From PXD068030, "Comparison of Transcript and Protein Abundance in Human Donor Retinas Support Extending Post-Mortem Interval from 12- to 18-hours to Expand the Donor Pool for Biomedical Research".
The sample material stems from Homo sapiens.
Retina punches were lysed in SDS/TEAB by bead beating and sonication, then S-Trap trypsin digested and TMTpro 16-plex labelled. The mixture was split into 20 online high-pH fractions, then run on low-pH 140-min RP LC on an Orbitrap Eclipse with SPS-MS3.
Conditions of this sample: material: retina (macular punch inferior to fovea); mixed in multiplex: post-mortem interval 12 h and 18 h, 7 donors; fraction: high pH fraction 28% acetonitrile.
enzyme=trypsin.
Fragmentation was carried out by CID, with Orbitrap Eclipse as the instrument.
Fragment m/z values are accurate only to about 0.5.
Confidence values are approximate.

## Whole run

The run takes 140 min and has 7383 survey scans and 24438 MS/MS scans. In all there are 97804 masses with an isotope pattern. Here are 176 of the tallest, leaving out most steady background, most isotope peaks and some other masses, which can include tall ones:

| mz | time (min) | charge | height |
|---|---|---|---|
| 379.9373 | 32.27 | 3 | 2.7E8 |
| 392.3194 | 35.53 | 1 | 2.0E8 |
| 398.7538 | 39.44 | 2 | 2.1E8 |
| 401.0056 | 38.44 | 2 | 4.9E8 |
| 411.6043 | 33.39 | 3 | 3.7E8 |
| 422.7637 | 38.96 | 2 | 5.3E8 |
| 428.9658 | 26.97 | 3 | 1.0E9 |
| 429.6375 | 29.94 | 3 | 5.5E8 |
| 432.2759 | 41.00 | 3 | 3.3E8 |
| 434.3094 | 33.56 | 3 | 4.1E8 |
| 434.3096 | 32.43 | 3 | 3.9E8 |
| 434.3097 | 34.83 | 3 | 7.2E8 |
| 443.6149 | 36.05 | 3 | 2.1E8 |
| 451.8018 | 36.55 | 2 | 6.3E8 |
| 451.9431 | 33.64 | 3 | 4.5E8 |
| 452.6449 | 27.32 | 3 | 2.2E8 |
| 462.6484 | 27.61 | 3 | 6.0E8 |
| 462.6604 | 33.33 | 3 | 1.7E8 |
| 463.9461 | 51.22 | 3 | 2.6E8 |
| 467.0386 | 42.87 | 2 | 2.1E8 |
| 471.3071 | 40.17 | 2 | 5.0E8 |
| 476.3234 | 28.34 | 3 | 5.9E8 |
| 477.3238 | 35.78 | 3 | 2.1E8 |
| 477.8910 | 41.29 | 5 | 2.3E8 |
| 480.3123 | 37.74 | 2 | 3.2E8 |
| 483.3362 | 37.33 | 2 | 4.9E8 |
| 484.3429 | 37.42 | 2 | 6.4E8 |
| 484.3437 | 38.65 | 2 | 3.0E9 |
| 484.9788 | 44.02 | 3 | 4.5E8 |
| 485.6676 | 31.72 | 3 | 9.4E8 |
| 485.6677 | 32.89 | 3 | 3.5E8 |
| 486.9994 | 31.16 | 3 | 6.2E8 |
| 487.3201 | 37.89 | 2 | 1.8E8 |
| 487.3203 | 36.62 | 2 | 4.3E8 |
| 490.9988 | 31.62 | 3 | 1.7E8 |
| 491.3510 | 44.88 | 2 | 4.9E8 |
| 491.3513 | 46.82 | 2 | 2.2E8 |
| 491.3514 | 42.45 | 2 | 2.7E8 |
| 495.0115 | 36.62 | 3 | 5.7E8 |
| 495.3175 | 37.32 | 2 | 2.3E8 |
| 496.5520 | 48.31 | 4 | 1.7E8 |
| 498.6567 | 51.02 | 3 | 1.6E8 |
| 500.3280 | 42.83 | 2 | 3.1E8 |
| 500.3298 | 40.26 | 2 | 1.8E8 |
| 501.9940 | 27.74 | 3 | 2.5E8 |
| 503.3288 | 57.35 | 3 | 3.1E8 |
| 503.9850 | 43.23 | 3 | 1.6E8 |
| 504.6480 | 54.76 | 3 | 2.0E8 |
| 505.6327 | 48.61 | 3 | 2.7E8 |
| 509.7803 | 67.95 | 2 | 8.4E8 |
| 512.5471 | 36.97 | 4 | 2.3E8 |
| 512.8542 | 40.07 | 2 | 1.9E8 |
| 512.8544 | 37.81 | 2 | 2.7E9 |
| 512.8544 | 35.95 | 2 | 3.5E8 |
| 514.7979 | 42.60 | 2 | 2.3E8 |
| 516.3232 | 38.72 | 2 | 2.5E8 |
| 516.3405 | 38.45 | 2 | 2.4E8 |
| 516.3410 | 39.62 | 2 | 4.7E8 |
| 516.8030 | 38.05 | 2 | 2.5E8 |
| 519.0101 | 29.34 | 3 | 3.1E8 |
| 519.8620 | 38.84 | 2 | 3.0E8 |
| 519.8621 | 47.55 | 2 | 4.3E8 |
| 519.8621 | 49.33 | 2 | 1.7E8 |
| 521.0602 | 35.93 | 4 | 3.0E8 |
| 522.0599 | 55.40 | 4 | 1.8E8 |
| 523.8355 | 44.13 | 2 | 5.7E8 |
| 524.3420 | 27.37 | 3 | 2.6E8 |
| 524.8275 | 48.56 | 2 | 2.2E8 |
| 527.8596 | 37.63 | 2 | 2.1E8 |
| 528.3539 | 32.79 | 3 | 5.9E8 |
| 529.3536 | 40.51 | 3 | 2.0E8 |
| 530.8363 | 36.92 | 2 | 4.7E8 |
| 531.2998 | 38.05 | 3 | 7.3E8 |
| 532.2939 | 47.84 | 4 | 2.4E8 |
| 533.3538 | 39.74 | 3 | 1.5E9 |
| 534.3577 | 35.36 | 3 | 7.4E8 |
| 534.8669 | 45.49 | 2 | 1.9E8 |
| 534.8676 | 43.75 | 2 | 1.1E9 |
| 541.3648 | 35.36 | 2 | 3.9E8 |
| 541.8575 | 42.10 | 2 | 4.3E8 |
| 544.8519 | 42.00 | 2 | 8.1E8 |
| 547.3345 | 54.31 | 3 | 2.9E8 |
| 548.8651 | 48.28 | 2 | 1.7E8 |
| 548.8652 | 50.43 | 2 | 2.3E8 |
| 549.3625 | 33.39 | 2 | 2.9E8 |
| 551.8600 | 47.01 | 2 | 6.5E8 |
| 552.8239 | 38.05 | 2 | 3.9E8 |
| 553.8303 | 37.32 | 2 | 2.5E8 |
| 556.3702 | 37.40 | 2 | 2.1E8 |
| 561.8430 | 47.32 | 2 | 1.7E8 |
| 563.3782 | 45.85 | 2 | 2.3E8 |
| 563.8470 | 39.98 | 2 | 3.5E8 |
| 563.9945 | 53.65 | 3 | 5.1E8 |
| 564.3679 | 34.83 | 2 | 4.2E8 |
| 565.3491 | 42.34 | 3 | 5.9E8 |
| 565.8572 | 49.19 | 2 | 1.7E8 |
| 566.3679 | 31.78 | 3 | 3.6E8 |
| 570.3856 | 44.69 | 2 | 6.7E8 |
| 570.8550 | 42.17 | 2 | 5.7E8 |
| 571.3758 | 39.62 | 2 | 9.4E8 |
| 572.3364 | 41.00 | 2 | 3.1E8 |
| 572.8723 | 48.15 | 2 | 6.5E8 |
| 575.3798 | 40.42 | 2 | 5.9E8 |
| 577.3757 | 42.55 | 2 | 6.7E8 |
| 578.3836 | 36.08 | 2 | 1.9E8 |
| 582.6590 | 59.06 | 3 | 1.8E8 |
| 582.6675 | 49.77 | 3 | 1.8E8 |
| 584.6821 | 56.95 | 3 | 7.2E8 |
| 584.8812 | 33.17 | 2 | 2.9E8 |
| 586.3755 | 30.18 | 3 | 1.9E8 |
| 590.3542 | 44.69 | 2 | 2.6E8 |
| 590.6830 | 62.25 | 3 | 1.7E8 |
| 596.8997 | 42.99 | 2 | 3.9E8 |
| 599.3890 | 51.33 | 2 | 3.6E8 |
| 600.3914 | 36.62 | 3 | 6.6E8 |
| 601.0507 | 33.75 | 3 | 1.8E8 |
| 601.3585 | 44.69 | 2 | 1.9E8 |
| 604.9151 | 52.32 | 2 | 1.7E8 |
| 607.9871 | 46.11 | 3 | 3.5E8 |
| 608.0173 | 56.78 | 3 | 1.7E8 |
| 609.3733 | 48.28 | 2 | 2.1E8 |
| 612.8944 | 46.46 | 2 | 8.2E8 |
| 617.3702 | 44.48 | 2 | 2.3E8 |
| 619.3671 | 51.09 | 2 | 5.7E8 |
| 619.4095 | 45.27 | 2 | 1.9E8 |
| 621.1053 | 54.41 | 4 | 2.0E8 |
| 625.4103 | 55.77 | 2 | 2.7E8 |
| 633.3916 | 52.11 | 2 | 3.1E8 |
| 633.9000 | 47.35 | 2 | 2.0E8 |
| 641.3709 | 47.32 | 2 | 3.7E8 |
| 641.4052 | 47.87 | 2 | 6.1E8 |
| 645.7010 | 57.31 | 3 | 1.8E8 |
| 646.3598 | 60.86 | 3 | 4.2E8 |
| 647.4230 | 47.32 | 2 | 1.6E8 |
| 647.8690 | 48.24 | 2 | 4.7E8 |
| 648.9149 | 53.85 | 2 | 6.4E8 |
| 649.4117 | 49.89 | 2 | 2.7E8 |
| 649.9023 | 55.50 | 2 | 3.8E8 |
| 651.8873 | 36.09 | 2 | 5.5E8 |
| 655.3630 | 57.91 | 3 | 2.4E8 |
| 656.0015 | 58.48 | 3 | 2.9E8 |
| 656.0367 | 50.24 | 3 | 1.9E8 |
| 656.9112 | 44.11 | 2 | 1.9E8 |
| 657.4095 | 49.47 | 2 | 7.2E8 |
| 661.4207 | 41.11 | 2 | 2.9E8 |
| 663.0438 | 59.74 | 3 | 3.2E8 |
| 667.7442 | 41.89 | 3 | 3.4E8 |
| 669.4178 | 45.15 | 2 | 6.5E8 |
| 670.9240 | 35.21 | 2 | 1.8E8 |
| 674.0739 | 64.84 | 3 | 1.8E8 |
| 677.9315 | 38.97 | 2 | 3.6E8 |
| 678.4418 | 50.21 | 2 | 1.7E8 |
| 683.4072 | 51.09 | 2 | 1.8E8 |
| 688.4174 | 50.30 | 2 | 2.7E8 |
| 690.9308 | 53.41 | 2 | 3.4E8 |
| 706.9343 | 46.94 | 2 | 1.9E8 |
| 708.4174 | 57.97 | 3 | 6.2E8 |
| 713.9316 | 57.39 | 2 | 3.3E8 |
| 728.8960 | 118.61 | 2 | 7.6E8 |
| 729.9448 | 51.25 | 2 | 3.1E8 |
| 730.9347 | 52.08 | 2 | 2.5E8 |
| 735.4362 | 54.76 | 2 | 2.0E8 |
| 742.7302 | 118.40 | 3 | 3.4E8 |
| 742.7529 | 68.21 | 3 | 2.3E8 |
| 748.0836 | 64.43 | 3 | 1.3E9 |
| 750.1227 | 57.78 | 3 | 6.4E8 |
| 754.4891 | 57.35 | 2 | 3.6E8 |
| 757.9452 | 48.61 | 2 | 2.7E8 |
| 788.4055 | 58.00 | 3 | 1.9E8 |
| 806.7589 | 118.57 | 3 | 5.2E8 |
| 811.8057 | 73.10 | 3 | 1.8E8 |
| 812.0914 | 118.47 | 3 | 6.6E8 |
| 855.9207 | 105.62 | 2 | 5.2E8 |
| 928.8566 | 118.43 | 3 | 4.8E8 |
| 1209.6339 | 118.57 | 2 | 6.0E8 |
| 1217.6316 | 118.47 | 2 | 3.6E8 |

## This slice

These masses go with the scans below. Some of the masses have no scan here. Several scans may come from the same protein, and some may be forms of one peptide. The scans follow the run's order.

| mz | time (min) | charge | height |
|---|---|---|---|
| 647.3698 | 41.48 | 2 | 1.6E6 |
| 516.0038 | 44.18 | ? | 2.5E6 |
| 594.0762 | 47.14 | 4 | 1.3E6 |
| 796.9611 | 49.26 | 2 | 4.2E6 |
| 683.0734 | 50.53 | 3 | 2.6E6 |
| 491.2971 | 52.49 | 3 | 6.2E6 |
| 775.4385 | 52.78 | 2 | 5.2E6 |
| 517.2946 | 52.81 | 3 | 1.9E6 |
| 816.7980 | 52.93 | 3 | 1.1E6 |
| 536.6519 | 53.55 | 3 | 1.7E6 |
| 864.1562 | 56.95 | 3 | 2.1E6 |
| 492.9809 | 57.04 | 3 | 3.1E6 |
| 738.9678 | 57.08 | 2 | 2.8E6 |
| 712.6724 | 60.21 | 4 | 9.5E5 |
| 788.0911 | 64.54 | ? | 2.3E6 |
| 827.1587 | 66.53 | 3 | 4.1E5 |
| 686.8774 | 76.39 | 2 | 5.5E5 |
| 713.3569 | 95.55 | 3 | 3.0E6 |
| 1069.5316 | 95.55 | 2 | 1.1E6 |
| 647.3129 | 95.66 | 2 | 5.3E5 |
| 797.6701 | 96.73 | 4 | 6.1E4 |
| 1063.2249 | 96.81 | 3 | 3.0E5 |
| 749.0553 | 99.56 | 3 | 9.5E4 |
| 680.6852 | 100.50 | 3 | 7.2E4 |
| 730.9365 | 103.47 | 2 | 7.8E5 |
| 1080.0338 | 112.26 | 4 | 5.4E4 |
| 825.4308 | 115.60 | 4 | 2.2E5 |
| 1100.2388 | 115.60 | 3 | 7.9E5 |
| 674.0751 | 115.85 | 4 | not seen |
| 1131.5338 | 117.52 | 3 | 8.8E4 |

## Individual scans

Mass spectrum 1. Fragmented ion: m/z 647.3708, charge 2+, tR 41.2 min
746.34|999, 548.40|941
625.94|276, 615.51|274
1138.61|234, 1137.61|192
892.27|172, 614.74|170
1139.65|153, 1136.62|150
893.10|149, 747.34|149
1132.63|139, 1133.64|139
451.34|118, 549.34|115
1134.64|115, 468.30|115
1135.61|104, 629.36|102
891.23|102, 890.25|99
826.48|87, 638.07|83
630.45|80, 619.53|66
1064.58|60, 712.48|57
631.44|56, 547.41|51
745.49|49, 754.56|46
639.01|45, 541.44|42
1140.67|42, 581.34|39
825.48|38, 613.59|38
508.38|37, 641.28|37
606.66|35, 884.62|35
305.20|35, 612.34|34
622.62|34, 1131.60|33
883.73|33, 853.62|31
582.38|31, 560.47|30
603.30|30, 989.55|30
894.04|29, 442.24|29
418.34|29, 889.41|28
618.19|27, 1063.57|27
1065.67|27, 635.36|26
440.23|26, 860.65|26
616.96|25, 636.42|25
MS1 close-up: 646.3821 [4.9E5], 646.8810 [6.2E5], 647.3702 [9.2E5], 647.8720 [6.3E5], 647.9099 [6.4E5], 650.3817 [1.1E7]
Suggested sequence: no reliable match

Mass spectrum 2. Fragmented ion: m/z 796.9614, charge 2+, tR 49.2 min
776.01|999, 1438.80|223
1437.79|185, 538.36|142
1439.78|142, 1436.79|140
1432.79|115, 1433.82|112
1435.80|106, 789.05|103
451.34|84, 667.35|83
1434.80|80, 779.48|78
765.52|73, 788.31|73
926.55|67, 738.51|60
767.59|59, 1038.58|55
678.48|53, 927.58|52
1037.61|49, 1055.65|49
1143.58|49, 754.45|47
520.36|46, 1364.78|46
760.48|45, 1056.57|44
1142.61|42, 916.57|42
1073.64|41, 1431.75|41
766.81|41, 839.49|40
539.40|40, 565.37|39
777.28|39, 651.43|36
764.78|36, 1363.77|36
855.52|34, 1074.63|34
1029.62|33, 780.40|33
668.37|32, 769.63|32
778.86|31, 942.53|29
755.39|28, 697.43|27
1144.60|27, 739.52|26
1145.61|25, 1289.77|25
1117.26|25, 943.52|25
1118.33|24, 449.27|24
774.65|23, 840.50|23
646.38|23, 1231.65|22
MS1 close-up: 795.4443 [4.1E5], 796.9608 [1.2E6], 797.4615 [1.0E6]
Suggested sequence: (tmtpro)-GSAFSTSISK(tmtpro)
Posterior probability: 99%
Protein: Phenylalanine--tRNA ligase alpha subunit (FARSA, Q9Y285)
Peak labels: b2 at 449.27, y1 at 451.34, y2 at 538.36, y2 13C at 539.40, y3 at 651.43, b4 at 667.35, b4 13C at 668.37, y4 at 738.51, y4 13C at 739.52, b5 at 754.45, b5 13C at 755.39, y5 at 839.49, y5 13C at 840.50, b6 at 855.52, y6 at 926.55, b7 at 942.53, b8-H2O at 1037.61, y7 at 1073.64, y7 13C at 1074.63, b9 at 1142.61, y9 at 1231.65

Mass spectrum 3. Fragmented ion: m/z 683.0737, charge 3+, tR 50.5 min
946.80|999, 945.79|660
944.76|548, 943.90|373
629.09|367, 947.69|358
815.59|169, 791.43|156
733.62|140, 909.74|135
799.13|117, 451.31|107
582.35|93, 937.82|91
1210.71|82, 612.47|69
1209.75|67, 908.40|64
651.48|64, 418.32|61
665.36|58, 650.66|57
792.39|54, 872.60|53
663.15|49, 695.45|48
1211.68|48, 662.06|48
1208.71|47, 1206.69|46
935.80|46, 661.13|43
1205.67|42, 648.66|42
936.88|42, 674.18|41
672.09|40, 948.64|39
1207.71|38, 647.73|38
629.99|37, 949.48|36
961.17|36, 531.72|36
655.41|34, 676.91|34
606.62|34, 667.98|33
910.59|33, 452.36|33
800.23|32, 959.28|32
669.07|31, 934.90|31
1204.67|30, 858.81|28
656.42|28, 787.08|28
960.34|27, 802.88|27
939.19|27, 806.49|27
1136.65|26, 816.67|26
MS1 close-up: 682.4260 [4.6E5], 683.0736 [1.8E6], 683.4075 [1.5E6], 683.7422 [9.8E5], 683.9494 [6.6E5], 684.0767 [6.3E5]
Suggested sequence: (tmtpro)-LGSNDK(tmtpro)EIMK(tmtpro)
Posterior probability: 99%
Protein: Tubulointerstitial nephritis antigen-like (TINAGL1, Q9GZM7)
Peak labels: b1 at 418.32, y1 at 451.31, y1 13C at 452.36, y2 at 582.35, b6++ at 612.47, y5++ at 629.09, y3 at 695.45, b8++ at 733.62, y8++ at 787.08, b5 at 791.43, b5 13C at 792.39, b9++ at 799.13, y9++ at 815.59

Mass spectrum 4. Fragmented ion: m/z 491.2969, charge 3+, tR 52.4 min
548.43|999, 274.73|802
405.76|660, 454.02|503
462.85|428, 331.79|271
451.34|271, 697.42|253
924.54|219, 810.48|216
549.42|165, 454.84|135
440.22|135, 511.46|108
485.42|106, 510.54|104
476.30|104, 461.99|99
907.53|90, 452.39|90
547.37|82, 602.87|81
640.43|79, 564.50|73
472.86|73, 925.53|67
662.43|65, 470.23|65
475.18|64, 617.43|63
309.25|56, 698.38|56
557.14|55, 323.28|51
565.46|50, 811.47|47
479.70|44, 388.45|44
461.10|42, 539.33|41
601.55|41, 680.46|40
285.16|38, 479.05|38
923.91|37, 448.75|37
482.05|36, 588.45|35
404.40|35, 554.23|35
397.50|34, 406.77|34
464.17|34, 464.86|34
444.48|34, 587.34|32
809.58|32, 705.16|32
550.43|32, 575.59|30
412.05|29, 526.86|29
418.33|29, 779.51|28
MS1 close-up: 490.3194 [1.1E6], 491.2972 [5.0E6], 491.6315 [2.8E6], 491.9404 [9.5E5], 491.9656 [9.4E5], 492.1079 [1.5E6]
Suggested sequence: (tmtpro)-M(ox)LQTNLK(tmtpro)
Posterior probability: 45%
Alternatives: (tmtpro)-LM(ox)DEVIK(tmtpro) (20%); (tmtpro)-NGAYTLPK(tmtpro) (15%)
Protein: Fanconi anemia group B protein (FANCB, Q8NB91), if the peptide is right
Peak labels (best match): y1 at 451.34, precursor-H2O+++ at 485.42, b2-H2O or y2-NH3 at 547.37, y2 at 564.50, y4 at 779.51, y5 at 907.53

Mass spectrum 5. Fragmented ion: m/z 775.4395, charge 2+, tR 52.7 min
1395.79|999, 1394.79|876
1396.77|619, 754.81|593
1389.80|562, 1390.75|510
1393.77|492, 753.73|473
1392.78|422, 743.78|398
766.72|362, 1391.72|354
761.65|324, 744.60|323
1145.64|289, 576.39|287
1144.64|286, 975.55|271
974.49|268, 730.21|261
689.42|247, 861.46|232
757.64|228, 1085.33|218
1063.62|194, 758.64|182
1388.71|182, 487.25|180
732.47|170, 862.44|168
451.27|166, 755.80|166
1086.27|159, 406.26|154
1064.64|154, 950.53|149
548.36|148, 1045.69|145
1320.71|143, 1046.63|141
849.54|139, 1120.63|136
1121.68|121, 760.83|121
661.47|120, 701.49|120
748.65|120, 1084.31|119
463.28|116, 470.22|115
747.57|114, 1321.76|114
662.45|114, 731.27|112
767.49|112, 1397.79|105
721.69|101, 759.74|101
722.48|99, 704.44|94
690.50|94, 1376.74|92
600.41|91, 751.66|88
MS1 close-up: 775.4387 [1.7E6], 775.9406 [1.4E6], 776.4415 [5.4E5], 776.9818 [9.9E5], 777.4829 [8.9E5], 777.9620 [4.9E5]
Suggested sequence: (tmtpro)-TGIIC(cam)TIGPASR
Posterior probability: 99%
Protein: Pyruvate kinase PKM (PKM, P14618)
Peak labels: b1 at 406.26, b2 at 463.28, y5-NH3 at 470.22, y5 at 487.25, a3 at 548.36, b3 at 576.39, y6 at 600.41, a4 at 661.47, b4 at 689.42, b4 13C at 690.50, y7 at 701.49, precursor-H2O++ at 766.72, b5 at 849.54, y8 at 861.46, b6 at 950.53, y9 at 974.49, b7-H2O at 1045.69, b7 at 1063.62, b7 13C at 1064.64, b8 at 1120.63, b8 13C at 1121.68, y11 at 1144.64

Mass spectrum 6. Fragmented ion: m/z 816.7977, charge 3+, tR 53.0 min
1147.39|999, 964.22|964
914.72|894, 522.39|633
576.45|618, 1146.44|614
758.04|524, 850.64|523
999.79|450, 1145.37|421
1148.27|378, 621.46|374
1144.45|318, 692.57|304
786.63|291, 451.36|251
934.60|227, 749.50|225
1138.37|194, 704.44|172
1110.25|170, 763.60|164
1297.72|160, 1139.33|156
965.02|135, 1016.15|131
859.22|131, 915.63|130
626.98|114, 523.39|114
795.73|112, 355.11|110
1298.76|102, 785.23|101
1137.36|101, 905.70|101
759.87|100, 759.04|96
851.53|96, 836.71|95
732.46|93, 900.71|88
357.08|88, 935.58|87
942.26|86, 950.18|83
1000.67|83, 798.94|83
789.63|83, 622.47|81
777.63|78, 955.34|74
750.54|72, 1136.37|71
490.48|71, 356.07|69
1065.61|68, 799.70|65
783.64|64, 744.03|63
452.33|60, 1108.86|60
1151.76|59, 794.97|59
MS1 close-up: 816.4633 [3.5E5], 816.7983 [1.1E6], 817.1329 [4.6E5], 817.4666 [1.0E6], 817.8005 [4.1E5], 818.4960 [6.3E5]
Suggested sequence: (tmtpro)-LK(tmtpro)EGDTMMGQQVAK(tmtpro)
Posterior probability: 99%
Protein: Prostaglandin reductase 1 (PTGR1, Q14914)
Peak labels: y1 at 451.36, y1 13C at 452.33, b3++ at 490.48, y2 at 522.39, y2 13C at 523.39, b5++ at 576.45, y3 at 621.46, y3 13C at 622.47, b6++ at 626.98, b7++ at 692.57, y4-NH3 at 732.46, y4 at 749.50, y4 13C at 750.54, b8++ at 758.04, b9-H2O++ at 777.63, b9++ at 786.63, b2 or b10++ at 850.64, b11-H2O++ at 905.70, b11++ at 914.72, y6 at 934.60, y6 13C at 935.58, b12++ at 964.22, b13++ at 999.79, y13++ at 1016.15, y7 at 1065.61, b5 at 1151.76, y9 at 1297.72, y9 13C at 1298.76

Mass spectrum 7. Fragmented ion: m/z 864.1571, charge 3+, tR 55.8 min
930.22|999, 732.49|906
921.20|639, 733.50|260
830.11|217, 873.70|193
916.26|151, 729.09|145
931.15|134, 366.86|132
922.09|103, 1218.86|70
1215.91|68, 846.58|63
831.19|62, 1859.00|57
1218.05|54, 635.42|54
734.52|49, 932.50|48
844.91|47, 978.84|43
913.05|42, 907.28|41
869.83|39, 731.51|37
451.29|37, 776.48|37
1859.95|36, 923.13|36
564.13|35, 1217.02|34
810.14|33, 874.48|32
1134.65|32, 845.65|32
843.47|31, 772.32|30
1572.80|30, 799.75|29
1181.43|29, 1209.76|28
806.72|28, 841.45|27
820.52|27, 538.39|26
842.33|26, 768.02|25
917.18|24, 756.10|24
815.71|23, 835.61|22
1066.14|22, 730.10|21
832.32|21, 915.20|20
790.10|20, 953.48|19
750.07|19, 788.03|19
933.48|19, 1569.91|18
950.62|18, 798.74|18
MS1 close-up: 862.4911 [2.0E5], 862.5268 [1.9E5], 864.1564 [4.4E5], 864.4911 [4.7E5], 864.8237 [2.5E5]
Suggested sequence: (tmtpro)-FK(tmtpro)LESQDSDSIPPSK(tmtpro)
Posterior probability: 99%
Protein: Phosducin (PDC, P20941)
Peak labels: y4++ at 366.86, y1 at 451.29, y2 at 538.39, y3 at 635.42, b7++ at 729.09, y4 at 732.49, y4 13C at 733.50, b9++ at 830.11, b10++ at 873.70, b11-H2O++ at 921.20, b11++ at 930.22, y6 at 932.50, y6 13C at 933.48, b12++ at 978.84, y8 at 1134.65, b11 at 1859.00, b11 13C at 1859.95

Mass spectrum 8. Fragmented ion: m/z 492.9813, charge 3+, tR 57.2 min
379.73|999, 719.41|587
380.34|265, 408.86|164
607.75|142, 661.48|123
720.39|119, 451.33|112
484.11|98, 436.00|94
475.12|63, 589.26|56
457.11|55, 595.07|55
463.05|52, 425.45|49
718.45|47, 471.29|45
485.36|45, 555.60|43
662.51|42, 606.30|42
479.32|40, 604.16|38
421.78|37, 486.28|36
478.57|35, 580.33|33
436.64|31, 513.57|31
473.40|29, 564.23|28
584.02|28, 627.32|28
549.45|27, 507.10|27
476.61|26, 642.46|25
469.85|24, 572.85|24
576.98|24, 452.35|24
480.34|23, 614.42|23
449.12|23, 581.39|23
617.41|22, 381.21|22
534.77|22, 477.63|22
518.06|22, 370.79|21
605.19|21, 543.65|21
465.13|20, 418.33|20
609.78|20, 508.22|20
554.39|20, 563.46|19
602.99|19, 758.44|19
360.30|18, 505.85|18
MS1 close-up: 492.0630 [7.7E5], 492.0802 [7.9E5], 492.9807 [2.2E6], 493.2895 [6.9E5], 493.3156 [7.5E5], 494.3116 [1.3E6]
Suggested sequence: (tmtpro)-TAELPPLK(tmtpro)
Posterior probability: 99%
Protein: Prostaglandin reductase 1 (PTGR1, Q14914)
Peak labels: y4++ at 379.73, b5++ at 408.86, y1 at 451.33, y1 13C at 452.35, b3 at 606.30, y3 at 661.48, y3 13C at 662.51, b4 at 719.41, b4 13C at 720.39, y4 at 758.44

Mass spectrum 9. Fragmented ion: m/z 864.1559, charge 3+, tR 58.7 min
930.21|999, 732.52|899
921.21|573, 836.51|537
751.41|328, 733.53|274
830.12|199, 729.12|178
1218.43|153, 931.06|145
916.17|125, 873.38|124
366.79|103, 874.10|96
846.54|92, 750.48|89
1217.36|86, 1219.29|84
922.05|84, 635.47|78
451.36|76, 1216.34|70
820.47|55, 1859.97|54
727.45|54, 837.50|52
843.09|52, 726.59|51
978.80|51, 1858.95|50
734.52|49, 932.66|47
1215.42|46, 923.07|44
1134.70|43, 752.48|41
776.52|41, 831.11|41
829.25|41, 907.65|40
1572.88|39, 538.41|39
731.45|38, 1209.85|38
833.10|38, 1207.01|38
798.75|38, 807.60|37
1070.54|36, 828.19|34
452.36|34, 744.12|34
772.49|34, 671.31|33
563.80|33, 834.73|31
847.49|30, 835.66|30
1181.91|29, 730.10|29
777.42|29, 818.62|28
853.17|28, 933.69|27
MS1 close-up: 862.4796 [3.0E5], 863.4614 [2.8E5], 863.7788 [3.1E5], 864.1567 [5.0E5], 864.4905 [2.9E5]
The same precursor as scan 7, but 3 min later. Shared peaks include scan 7's b12++, y1, y2, y3, y4, y4++, y6 and y8.
Suggested sequence: (tmtpro)-FK(tmtpro)LESQDSDSIPPSK(tmtpro)
Posterior probability: 99%
Protein: Phosducin (PDC, P20941)
Peak labels: y4++ at 366.79, y1 at 451.36, y2 at 538.41, y3 at 635.47, b7++ at 729.12, y4 at 732.52, y4 13C at 733.53, b8++ at 772.49, b9++ at 830.12, b10++ at 873.38, b11-H2O++ at 921.21, b11++ at 930.21, y6 at 932.66, y6 13C at 933.69, b12++ at 978.80, y8 at 1134.70, b11 at 1858.95, b11 13C at 1859.97

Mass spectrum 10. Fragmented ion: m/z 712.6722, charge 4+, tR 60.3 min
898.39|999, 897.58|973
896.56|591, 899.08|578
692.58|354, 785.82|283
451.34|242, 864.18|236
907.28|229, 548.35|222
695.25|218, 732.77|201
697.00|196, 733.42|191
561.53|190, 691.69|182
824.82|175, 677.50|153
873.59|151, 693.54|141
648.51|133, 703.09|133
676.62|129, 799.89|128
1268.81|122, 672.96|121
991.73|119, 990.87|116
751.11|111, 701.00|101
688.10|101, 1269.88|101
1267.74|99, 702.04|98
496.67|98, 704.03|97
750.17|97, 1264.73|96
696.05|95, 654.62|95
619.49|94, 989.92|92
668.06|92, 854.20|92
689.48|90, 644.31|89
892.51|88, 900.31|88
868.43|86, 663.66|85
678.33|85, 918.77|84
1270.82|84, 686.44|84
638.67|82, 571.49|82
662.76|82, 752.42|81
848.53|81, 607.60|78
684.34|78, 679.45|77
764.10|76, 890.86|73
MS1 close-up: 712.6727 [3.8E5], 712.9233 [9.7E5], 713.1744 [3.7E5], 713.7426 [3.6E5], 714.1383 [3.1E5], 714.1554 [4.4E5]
Suggested sequence: (tmtpro)-AALEK(tmtpro)PMDLEEEK(tmtpro)K(tmtpro)
Posterior probability: 90%
Protein: Calmegin (CLGN, O14967)
Peak labels: y1 at 451.34, b5++ at 561.53, y4++ at 571.49, b4 at 689.48, y6++ at 692.58, y7++ at 750.17, b10++ at 854.20, y9++ at 864.18, b11++ at 918.77

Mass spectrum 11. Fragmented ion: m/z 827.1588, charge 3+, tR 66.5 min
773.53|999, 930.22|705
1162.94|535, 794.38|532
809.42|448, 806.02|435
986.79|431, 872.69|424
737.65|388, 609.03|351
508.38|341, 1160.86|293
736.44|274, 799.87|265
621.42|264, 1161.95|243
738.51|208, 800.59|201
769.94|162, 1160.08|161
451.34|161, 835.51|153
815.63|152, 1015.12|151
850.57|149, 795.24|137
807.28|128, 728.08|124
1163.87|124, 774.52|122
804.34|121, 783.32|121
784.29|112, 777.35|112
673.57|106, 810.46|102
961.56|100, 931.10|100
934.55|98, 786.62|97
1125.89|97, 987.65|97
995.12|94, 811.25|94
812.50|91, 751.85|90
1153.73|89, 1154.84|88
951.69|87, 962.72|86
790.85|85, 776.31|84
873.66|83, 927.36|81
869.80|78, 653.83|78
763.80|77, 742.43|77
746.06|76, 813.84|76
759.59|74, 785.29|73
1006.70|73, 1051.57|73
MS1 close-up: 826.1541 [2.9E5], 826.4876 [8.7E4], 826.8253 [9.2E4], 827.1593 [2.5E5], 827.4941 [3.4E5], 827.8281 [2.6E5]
Suggested sequence: (tmtpro)-K(tmtpro)LPGPDEEAVVDLGK(tmtpro)
Posterior probability: 99%
Protein: Sodium bicarbonate cotransporter 3 (SLC4A7, Q9Y6M7)
Peak labels: y1 at 451.34, y2 at 508.38, b6++ at 609.03, y3 at 621.42, b7++ at 673.57, y4 at 736.44, b1 or b8++ at 737.65, b9++ at 773.53, y13++ at 815.63, y5 at 835.51, b2 at 850.57, b11++ at 872.69, b12++ at 930.22, y6 at 934.55, b13++ at 986.79, b14++ at 1015.12

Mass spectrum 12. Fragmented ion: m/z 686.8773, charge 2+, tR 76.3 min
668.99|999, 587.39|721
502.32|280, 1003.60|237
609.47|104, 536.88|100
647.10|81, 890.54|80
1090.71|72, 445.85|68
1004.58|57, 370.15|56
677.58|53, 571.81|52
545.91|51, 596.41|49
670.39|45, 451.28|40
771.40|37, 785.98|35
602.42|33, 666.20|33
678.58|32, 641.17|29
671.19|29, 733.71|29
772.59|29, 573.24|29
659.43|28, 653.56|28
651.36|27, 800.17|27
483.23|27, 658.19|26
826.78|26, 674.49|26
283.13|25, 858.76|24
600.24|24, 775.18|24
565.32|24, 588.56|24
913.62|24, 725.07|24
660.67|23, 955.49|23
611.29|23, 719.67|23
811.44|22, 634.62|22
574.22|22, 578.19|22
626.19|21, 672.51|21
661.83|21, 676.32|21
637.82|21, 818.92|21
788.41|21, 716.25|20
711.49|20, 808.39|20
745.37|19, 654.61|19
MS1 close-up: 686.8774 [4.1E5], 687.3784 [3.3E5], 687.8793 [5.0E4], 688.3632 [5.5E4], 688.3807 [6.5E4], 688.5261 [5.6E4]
Suggested sequence: (tmtpro)-IAIC(cam)GAISTY
Posterior probability: 90%
Protein: Prostaglandin reductase 1 (PTGR1, Q14914)
Peak labels: y2 at 283.13, y3 at 370.15, y4 at 483.23, b3 at 602.42, y6 at 611.29, y7 at 771.40, b6 at 890.54, y9 at 955.49, b7 at 1003.60, b7 13C at 1004.58, b8 at 1090.71

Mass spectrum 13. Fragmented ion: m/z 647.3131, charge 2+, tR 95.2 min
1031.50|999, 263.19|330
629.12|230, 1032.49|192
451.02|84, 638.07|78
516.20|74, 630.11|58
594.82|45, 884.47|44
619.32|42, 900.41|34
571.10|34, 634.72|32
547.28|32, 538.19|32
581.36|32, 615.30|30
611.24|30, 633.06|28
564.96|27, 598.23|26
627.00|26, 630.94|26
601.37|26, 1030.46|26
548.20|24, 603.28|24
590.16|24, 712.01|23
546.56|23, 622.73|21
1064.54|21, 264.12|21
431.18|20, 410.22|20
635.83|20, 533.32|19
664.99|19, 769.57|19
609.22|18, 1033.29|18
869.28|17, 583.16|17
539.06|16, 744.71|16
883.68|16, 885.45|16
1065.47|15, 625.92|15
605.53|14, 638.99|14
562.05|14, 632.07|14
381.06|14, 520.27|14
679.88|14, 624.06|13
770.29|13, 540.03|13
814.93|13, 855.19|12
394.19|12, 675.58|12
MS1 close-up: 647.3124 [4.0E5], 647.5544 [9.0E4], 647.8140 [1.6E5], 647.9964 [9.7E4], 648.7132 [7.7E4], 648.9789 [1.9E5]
Suggested sequence: unidentified

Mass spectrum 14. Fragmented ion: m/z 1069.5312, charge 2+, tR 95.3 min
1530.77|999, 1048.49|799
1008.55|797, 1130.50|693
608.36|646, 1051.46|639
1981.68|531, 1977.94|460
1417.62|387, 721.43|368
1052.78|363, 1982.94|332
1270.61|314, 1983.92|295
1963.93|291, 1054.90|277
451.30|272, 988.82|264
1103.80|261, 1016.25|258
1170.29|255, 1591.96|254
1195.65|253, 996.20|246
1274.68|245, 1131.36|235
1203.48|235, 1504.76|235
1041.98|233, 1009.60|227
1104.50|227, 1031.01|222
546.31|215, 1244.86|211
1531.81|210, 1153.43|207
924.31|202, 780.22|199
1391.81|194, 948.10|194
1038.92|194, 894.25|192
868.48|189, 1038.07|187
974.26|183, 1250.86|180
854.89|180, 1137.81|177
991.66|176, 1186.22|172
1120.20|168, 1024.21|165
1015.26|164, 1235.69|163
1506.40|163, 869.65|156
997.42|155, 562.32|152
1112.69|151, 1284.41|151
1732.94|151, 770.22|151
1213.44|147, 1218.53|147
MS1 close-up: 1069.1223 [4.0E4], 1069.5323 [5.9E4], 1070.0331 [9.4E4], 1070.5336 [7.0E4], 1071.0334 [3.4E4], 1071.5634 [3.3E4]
Suggested sequence: (tmtpro)-TSDIFFDNFIIC(cam)ADR
Posterior probability: 99%
Protein: Calnexin (CANX, P27824)
Peak labels: y9++ at 562.32, b3 at 608.36, b4 at 721.43, b5 at 868.48, y8 at 1008.55, y8 13C at 1009.60, b7 at 1130.50, b7 13C at 1131.36, y10 at 1270.61, b9 at 1391.81, y11 at 1417.62, b10 at 1504.76, y12 at 1530.77, y12 13C at 1531.81, y14 at 1732.94, b14 at 1963.93

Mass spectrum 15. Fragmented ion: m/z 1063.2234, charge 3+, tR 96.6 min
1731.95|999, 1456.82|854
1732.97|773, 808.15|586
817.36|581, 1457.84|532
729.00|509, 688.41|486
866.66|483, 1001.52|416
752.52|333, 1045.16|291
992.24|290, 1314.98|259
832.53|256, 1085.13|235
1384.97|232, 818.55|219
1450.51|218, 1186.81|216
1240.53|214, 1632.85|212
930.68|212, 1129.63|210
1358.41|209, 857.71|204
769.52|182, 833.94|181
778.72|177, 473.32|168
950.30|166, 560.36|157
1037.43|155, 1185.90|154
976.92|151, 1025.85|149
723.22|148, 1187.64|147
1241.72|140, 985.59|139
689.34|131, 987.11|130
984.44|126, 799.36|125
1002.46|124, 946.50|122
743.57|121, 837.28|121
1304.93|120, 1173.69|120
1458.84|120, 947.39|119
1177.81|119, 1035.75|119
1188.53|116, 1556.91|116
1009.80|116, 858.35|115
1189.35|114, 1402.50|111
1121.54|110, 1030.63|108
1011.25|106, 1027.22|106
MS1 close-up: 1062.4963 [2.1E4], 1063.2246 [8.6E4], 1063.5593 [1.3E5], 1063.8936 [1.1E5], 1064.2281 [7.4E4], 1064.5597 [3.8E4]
Suggested sequence: (tmtpro)-LDLWNLNNDTEVPTASVAIEGASALNR
Posterior probability: 99%
Protein: Cytoplasmic dynein 1 intermediate chain 1 (DYNC1I1, O14576)
Peak labels: y4 at 473.32, y5 at 560.36, y7 at 688.41, y7 13C at 689.34, y15++ at 729.00, b10++ at 752.52, y16-H2O++ at 769.52, y16++ at 778.72, y8 at 817.36, y8 13C at 818.55, b4 at 832.53, y17-H2O++ at 833.94, b12++ at 866.66, y9 at 930.68, b5 at 946.50, b15-H2O++ at 992.24, y10 at 1001.52, y10 13C at 1002.46, b16-H2O++ at 1035.75, b17-H2O++ at 1085.13, y22++ at 1121.54, b18++ at 1129.63, b7 at 1173.69, y12 at 1187.64, y12 13C at 1188.53, b22++ at 1314.98, b23++ at 1358.41, b25++ at 1450.51, y15 at 1456.82, y15 13C at 1457.84, b11 at 1632.85, b12 at 1731.95, b12 13C at 1732.97

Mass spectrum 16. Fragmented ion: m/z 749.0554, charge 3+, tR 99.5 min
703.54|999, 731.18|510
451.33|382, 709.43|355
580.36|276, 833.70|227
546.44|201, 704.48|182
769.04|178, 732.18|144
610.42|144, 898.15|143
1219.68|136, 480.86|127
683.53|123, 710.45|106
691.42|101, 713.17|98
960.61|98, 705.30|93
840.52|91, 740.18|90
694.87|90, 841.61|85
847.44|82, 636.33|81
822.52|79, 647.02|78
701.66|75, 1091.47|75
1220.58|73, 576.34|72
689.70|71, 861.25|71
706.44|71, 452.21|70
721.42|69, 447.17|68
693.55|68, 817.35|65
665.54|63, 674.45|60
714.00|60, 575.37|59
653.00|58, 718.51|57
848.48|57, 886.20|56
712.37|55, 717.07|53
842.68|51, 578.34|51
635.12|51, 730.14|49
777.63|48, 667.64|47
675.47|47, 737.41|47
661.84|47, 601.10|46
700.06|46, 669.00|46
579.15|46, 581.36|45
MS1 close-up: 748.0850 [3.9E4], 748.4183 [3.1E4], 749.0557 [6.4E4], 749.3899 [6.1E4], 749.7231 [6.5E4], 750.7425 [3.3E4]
Suggested sequence: (tmtpro)-QDVAELMQWMEEK(tmtpro)
Posterior probability: 99%
Protein: Spectrin beta chain, non-erythrocytic 5 (SPTBN5, Q9NRC6)
Peak labels: y1 at 451.33, y1 13C at 452.21, b6++ at 480.86, b7++ at 546.44, y2 at 580.36, y2 13C at 581.36, b8++ at 610.42, y8++ at 700.06, b9++ at 703.54, y3 at 709.43, y3 13C at 710.45, b4 at 718.51, b10++ at 769.04, y4-H2O at 822.52, b11++ at 833.70, y4 at 840.52, b5 at 847.44, b5 13C at 848.48, b12++ or y12-H2O++ at 898.15, b6 at 960.61, b8 at 1219.68, b8 13C at 1220.58

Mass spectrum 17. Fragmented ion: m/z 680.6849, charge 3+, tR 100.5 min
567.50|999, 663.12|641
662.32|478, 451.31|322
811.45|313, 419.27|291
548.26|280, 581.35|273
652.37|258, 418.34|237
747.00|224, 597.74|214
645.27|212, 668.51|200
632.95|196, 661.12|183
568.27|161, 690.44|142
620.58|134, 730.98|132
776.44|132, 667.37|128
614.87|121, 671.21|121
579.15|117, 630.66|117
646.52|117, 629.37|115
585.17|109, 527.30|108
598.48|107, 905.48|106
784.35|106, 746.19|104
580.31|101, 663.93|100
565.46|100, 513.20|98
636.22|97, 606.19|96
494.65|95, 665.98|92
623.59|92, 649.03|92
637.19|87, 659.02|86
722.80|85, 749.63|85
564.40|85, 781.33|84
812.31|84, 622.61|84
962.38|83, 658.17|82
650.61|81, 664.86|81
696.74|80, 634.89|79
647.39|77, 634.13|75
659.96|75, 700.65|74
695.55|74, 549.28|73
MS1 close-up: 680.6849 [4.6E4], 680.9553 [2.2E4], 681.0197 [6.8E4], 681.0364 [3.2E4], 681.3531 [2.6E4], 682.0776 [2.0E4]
Suggested sequence: (tmtpro)-IPNPDFFEDLEPFR
Posterior probability: 90%
Protein: Calnexin (CANX, P27824)
Peak labels: b1 at 418.34, y3 at 419.27, y4 at 548.26, y4 13C at 549.28, b3 at 629.37, b8++ at 632.95, b9++ at 690.44, b10++ at 747.00, y6 at 776.44, b11++ at 811.45, y7 at 905.48

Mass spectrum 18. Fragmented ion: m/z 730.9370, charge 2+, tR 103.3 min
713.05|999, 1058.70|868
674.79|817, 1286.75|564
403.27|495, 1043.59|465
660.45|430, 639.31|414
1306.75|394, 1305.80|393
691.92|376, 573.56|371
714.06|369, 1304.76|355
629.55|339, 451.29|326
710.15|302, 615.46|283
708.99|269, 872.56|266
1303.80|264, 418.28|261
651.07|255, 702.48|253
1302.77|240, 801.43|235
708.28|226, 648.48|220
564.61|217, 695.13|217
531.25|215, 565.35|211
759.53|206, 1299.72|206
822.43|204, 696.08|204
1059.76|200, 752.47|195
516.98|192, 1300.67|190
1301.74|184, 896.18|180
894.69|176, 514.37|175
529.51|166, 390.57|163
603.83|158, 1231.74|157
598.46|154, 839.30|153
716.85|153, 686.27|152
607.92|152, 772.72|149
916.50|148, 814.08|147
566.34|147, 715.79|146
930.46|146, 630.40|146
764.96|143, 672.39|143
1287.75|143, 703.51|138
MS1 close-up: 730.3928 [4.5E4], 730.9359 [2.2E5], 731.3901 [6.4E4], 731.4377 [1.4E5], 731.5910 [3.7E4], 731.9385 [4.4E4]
Suggested sequence: (tmtpro)-LLEVLADLDR
Posterior probability: 99%
Protein: RasGAP-activating-like protein 1 (RASAL1, O95294)
Peak labels: y3 at 403.27, b1 at 418.28, b3 at 660.45, y6 at 702.48, y6 13C at 703.51, b4 at 759.53, y7 at 801.43, b5 at 872.56, y8 at 930.46, y9 at 1043.59, b7 at 1058.70, b7 13C at 1059.76, b9 at 1286.75, b9 13C at 1287.75

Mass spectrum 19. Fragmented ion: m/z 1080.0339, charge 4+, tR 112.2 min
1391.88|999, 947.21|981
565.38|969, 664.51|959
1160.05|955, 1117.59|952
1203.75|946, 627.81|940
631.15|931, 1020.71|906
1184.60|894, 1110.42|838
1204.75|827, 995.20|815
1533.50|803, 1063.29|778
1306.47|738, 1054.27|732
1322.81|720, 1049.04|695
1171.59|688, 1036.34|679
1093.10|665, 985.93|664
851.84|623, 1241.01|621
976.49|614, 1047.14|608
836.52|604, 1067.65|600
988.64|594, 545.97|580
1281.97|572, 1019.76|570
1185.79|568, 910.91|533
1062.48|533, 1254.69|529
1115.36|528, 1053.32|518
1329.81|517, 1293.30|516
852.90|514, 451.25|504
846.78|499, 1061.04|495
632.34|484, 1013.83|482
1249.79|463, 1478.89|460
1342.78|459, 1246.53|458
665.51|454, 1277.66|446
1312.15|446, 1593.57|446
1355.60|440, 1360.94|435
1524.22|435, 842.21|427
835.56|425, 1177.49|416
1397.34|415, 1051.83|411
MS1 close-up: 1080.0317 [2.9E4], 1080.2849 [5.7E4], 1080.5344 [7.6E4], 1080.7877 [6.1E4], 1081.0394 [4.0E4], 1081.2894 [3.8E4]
Suggested sequence: (tmtpro)-LGLNMGEAIGMSTEELFNDEDLDYTPTSASFVNK(tmtpro)
Posterior probability: 90%
Protein: TATA-binding protein-associated factor 172 (BTAF1, O14981)
Peak labels: y1 at 451.25, y2 at 565.38, y3 at 664.51, y3 13C at 665.51, b7 at 1019.76, b9 at 1203.75, b9 13C at 1204.75, y19++ at 1241.01, y9 at 1254.69, b22++ at 1342.78, y10 at 1355.60, b11 at 1391.88, b12 at 1478.89

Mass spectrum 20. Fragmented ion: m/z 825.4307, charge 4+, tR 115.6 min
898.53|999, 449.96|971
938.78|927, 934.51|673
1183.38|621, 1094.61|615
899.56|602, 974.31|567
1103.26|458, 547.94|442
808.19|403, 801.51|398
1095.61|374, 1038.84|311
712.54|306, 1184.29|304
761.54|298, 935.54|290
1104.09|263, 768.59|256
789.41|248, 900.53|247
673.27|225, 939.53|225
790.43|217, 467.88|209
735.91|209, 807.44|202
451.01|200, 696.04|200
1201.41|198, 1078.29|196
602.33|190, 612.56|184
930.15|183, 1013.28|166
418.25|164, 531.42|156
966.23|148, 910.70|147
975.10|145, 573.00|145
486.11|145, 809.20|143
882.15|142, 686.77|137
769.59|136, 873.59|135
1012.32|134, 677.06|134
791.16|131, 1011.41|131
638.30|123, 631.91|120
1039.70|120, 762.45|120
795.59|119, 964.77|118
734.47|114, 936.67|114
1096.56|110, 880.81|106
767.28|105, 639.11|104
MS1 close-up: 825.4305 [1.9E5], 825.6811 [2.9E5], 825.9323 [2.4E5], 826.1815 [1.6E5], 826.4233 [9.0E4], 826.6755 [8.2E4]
Suggested sequence: (tmtpro)-LLGSDGSPLMDMLQLAEEPVPQAGQELR
Posterior probability: 99%
Protein: Nicotinate phosphoribosyltransferase (NAPRT, Q6XQN6)
Peak labels: b1 at 418.25, y8++ at 449.96, b2 at 531.42, y10++ at 547.94, y5 at 602.33, y11++ at 612.56, y6 at 673.27, y12++ at 677.06, y13++ at 712.54, y7 at 801.51, b14++ at 882.15, y8 at 898.53, y8 13C at 899.56, b7 at 934.51, b7 13C at 935.54, b15++ at 938.78, b16++ at 974.31, b17++ at 1038.84, y19++ at 1078.29, y10 at 1094.61, y10 13C at 1095.61, b18++ at 1103.26, y21++ at 1183.38, b20++ at 1201.41

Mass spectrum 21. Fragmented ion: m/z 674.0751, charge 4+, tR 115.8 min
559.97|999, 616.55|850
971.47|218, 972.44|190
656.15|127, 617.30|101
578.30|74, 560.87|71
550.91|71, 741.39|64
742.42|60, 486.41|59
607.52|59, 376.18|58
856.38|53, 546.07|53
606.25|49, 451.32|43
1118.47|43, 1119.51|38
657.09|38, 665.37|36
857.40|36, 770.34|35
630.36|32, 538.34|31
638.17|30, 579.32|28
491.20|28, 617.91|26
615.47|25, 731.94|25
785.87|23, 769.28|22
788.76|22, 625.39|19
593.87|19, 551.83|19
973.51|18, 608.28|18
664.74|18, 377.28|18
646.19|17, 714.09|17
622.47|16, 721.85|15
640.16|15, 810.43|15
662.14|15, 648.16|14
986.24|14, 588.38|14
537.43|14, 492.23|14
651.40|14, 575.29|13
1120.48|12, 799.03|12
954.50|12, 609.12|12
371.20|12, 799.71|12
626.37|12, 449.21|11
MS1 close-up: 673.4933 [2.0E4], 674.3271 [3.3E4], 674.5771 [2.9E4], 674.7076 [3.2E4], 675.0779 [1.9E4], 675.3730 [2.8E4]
Suggested sequence: (tmtpro)-GSEYDDFLDEFM(ox)EAVSSK(tmtpro)
Posterior probability: 99%
Protein: NADP-dependent malic enzyme (ME1, P48163)
Peak labels: y1 at 451.32, y2 at 538.34, b7++ at 559.97, b3 at 578.30, b3 13C at 579.32, b8++ at 616.55, y10++ at 731.94, b4 at 741.39, b5 at 856.38, b5 13C at 857.40, b6 at 971.47, b7 at 1118.47, b7 13C at 1119.51

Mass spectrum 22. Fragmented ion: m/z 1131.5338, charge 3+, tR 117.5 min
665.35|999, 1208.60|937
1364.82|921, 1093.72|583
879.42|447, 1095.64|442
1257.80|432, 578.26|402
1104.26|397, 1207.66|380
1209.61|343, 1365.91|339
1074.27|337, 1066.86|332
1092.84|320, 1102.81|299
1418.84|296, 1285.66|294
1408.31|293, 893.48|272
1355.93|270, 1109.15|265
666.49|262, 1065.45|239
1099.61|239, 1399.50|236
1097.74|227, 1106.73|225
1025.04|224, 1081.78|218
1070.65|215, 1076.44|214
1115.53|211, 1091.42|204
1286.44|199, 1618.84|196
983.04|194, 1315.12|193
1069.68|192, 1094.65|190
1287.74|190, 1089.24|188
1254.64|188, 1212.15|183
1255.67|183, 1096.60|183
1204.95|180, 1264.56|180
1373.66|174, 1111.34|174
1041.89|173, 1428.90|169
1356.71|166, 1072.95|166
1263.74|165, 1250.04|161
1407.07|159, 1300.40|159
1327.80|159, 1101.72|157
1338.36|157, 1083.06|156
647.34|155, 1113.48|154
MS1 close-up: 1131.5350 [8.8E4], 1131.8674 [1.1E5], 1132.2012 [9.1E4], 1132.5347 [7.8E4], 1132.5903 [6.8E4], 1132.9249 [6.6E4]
Suggested sequence: (tmtpro)-LMSAN(deam)ASDLPLSIEC(cam)FMNDVDVSGTMNR
Posterior probability: 80%
Protein: Heat shock 70 kDa protein 4 (HSPA4, P34932), if the peptide is right
Peak labels: y5 at 578.26, y6-H2O at 647.34, y6 at 665.35, y6 13C at 666.49, y8 at 879.42, b6 at 893.48, y10-NH3 at 1076.44, y19++ at 1092.84, b17++ or y10 at 1093.72, b8 at 1095.64, b8 13C at 1096.60, y11 at 1207.66, b20++ at 1257.80, b10-H2O at 1287.74, b21++ at 1315.12, b22-H2O++ at 1355.93, b22++ at 1364.82, b23++ at 1408.31, b11 at 1418.84, b13 at 1618.84

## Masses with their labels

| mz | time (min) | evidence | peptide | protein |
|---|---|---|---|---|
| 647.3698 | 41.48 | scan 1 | not assigned | - |
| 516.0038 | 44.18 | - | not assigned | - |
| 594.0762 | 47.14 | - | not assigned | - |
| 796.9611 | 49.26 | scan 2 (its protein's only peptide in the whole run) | (tmtpro)-GSAFSTSISK(tmtpro) | FARSA (rests on one peptide) |
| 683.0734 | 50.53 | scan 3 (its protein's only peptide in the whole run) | (tmtpro)-LGSNDK(tmtpro)EIMK(tmtpro) | TINAGL1 (rests on one peptide) |
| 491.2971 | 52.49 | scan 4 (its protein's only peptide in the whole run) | (tmtpro)-M(ox)LQTNLK(tmtpro) (only a guess) | FANCB, if the peptide is right (rests on one peptide) |
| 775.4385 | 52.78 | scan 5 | (tmtpro)-TGIIC(cam)TIGPASR | PKM |
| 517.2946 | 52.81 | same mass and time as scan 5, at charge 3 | (tmtpro)-TGIIC(cam)TIGPASR | PKM |
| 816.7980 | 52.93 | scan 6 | (tmtpro)-LK(tmtpro)EGDTMMGQQVAK(tmtpro) | PTGR1 |
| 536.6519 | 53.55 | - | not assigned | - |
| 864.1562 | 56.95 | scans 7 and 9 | (tmtpro)-FK(tmtpro)LESQDSDSIPPSK(tmtpro) | PDC |
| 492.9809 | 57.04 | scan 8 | (tmtpro)-TAELPPLK(tmtpro) | PTGR1 |
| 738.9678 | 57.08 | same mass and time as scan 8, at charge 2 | (tmtpro)-TAELPPLK(tmtpro) | PTGR1 |
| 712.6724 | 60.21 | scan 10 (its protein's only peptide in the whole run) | (tmtpro)-AALEK(tmtpro)PMDLEEEK(tmtpro)K(tmtpro) | CLGN (rests on one peptide) |
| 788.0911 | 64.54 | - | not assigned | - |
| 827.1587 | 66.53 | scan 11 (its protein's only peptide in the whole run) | (tmtpro)-K(tmtpro)LPGPDEEAVVDLGK(tmtpro) | SLC4A7 (rests on one peptide) |
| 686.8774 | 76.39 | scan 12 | (tmtpro)-IAIC(cam)GAISTY | PTGR1 |
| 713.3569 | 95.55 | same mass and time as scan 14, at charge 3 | (tmtpro)-TSDIFFDNFIIC(cam)ADR | CANX |
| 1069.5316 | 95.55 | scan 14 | (tmtpro)-TSDIFFDNFIIC(cam)ADR | CANX |
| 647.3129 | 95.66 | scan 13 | not assigned | - |
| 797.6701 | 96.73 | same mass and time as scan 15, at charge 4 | (tmtpro)-LDLWNLNNDTEVPTASVAIEGASALNR | DYNC1I1 |
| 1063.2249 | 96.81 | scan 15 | (tmtpro)-LDLWNLNNDTEVPTASVAIEGASALNR | DYNC1I1 |
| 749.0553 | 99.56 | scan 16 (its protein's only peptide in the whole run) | (tmtpro)-QDVAELMQWMEEK(tmtpro) | SPTBN5 (rests on one peptide) |
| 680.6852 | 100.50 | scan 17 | (tmtpro)-IPNPDFFEDLEPFR | CANX |
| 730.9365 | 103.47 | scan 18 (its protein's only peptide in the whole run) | (tmtpro)-LLEVLADLDR | RASAL1 (rests on one peptide) |
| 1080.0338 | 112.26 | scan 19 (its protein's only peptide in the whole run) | (tmtpro)-LGLNMGEAIGMSTEELFNDEDLDYTPTSASFVNK(tmtpro) | BTAF1 (rests on one peptide) |
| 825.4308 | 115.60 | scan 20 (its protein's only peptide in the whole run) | (tmtpro)-LLGSDGSPLMDMLQLAEEPVPQAGQELR | NAPRT (rests on one peptide) |
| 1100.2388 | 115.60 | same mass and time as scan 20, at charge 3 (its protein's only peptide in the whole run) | (tmtpro)-LLGSDGSPLMDMLQLAEEPVPQAGQELR | NAPRT (rests on one peptide) |
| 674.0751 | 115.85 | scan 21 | (tmtpro)-GSEYDDFLDEFM(ox)EAVSSK(tmtpro) | ME1 |
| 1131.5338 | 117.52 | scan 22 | (tmtpro)-LMSAN(deam)ASDLPLSIEC(cam)FMNDVDVSGTMNR (uncertain) | HSPA4, if the peptide is right |

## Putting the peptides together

- Scans 6, 8 and 12: 3 peptides of Prostaglandin reductase 1 (PTGR1, Q14914). These scans cover residues 26-33, 57-70 and 236-245 of its 329 residues.
- Scans 14 and 17: 2 peptides of Calnexin (CANX, P27824). These scans cover residues 402-415 and 430-444 of its 592 residues.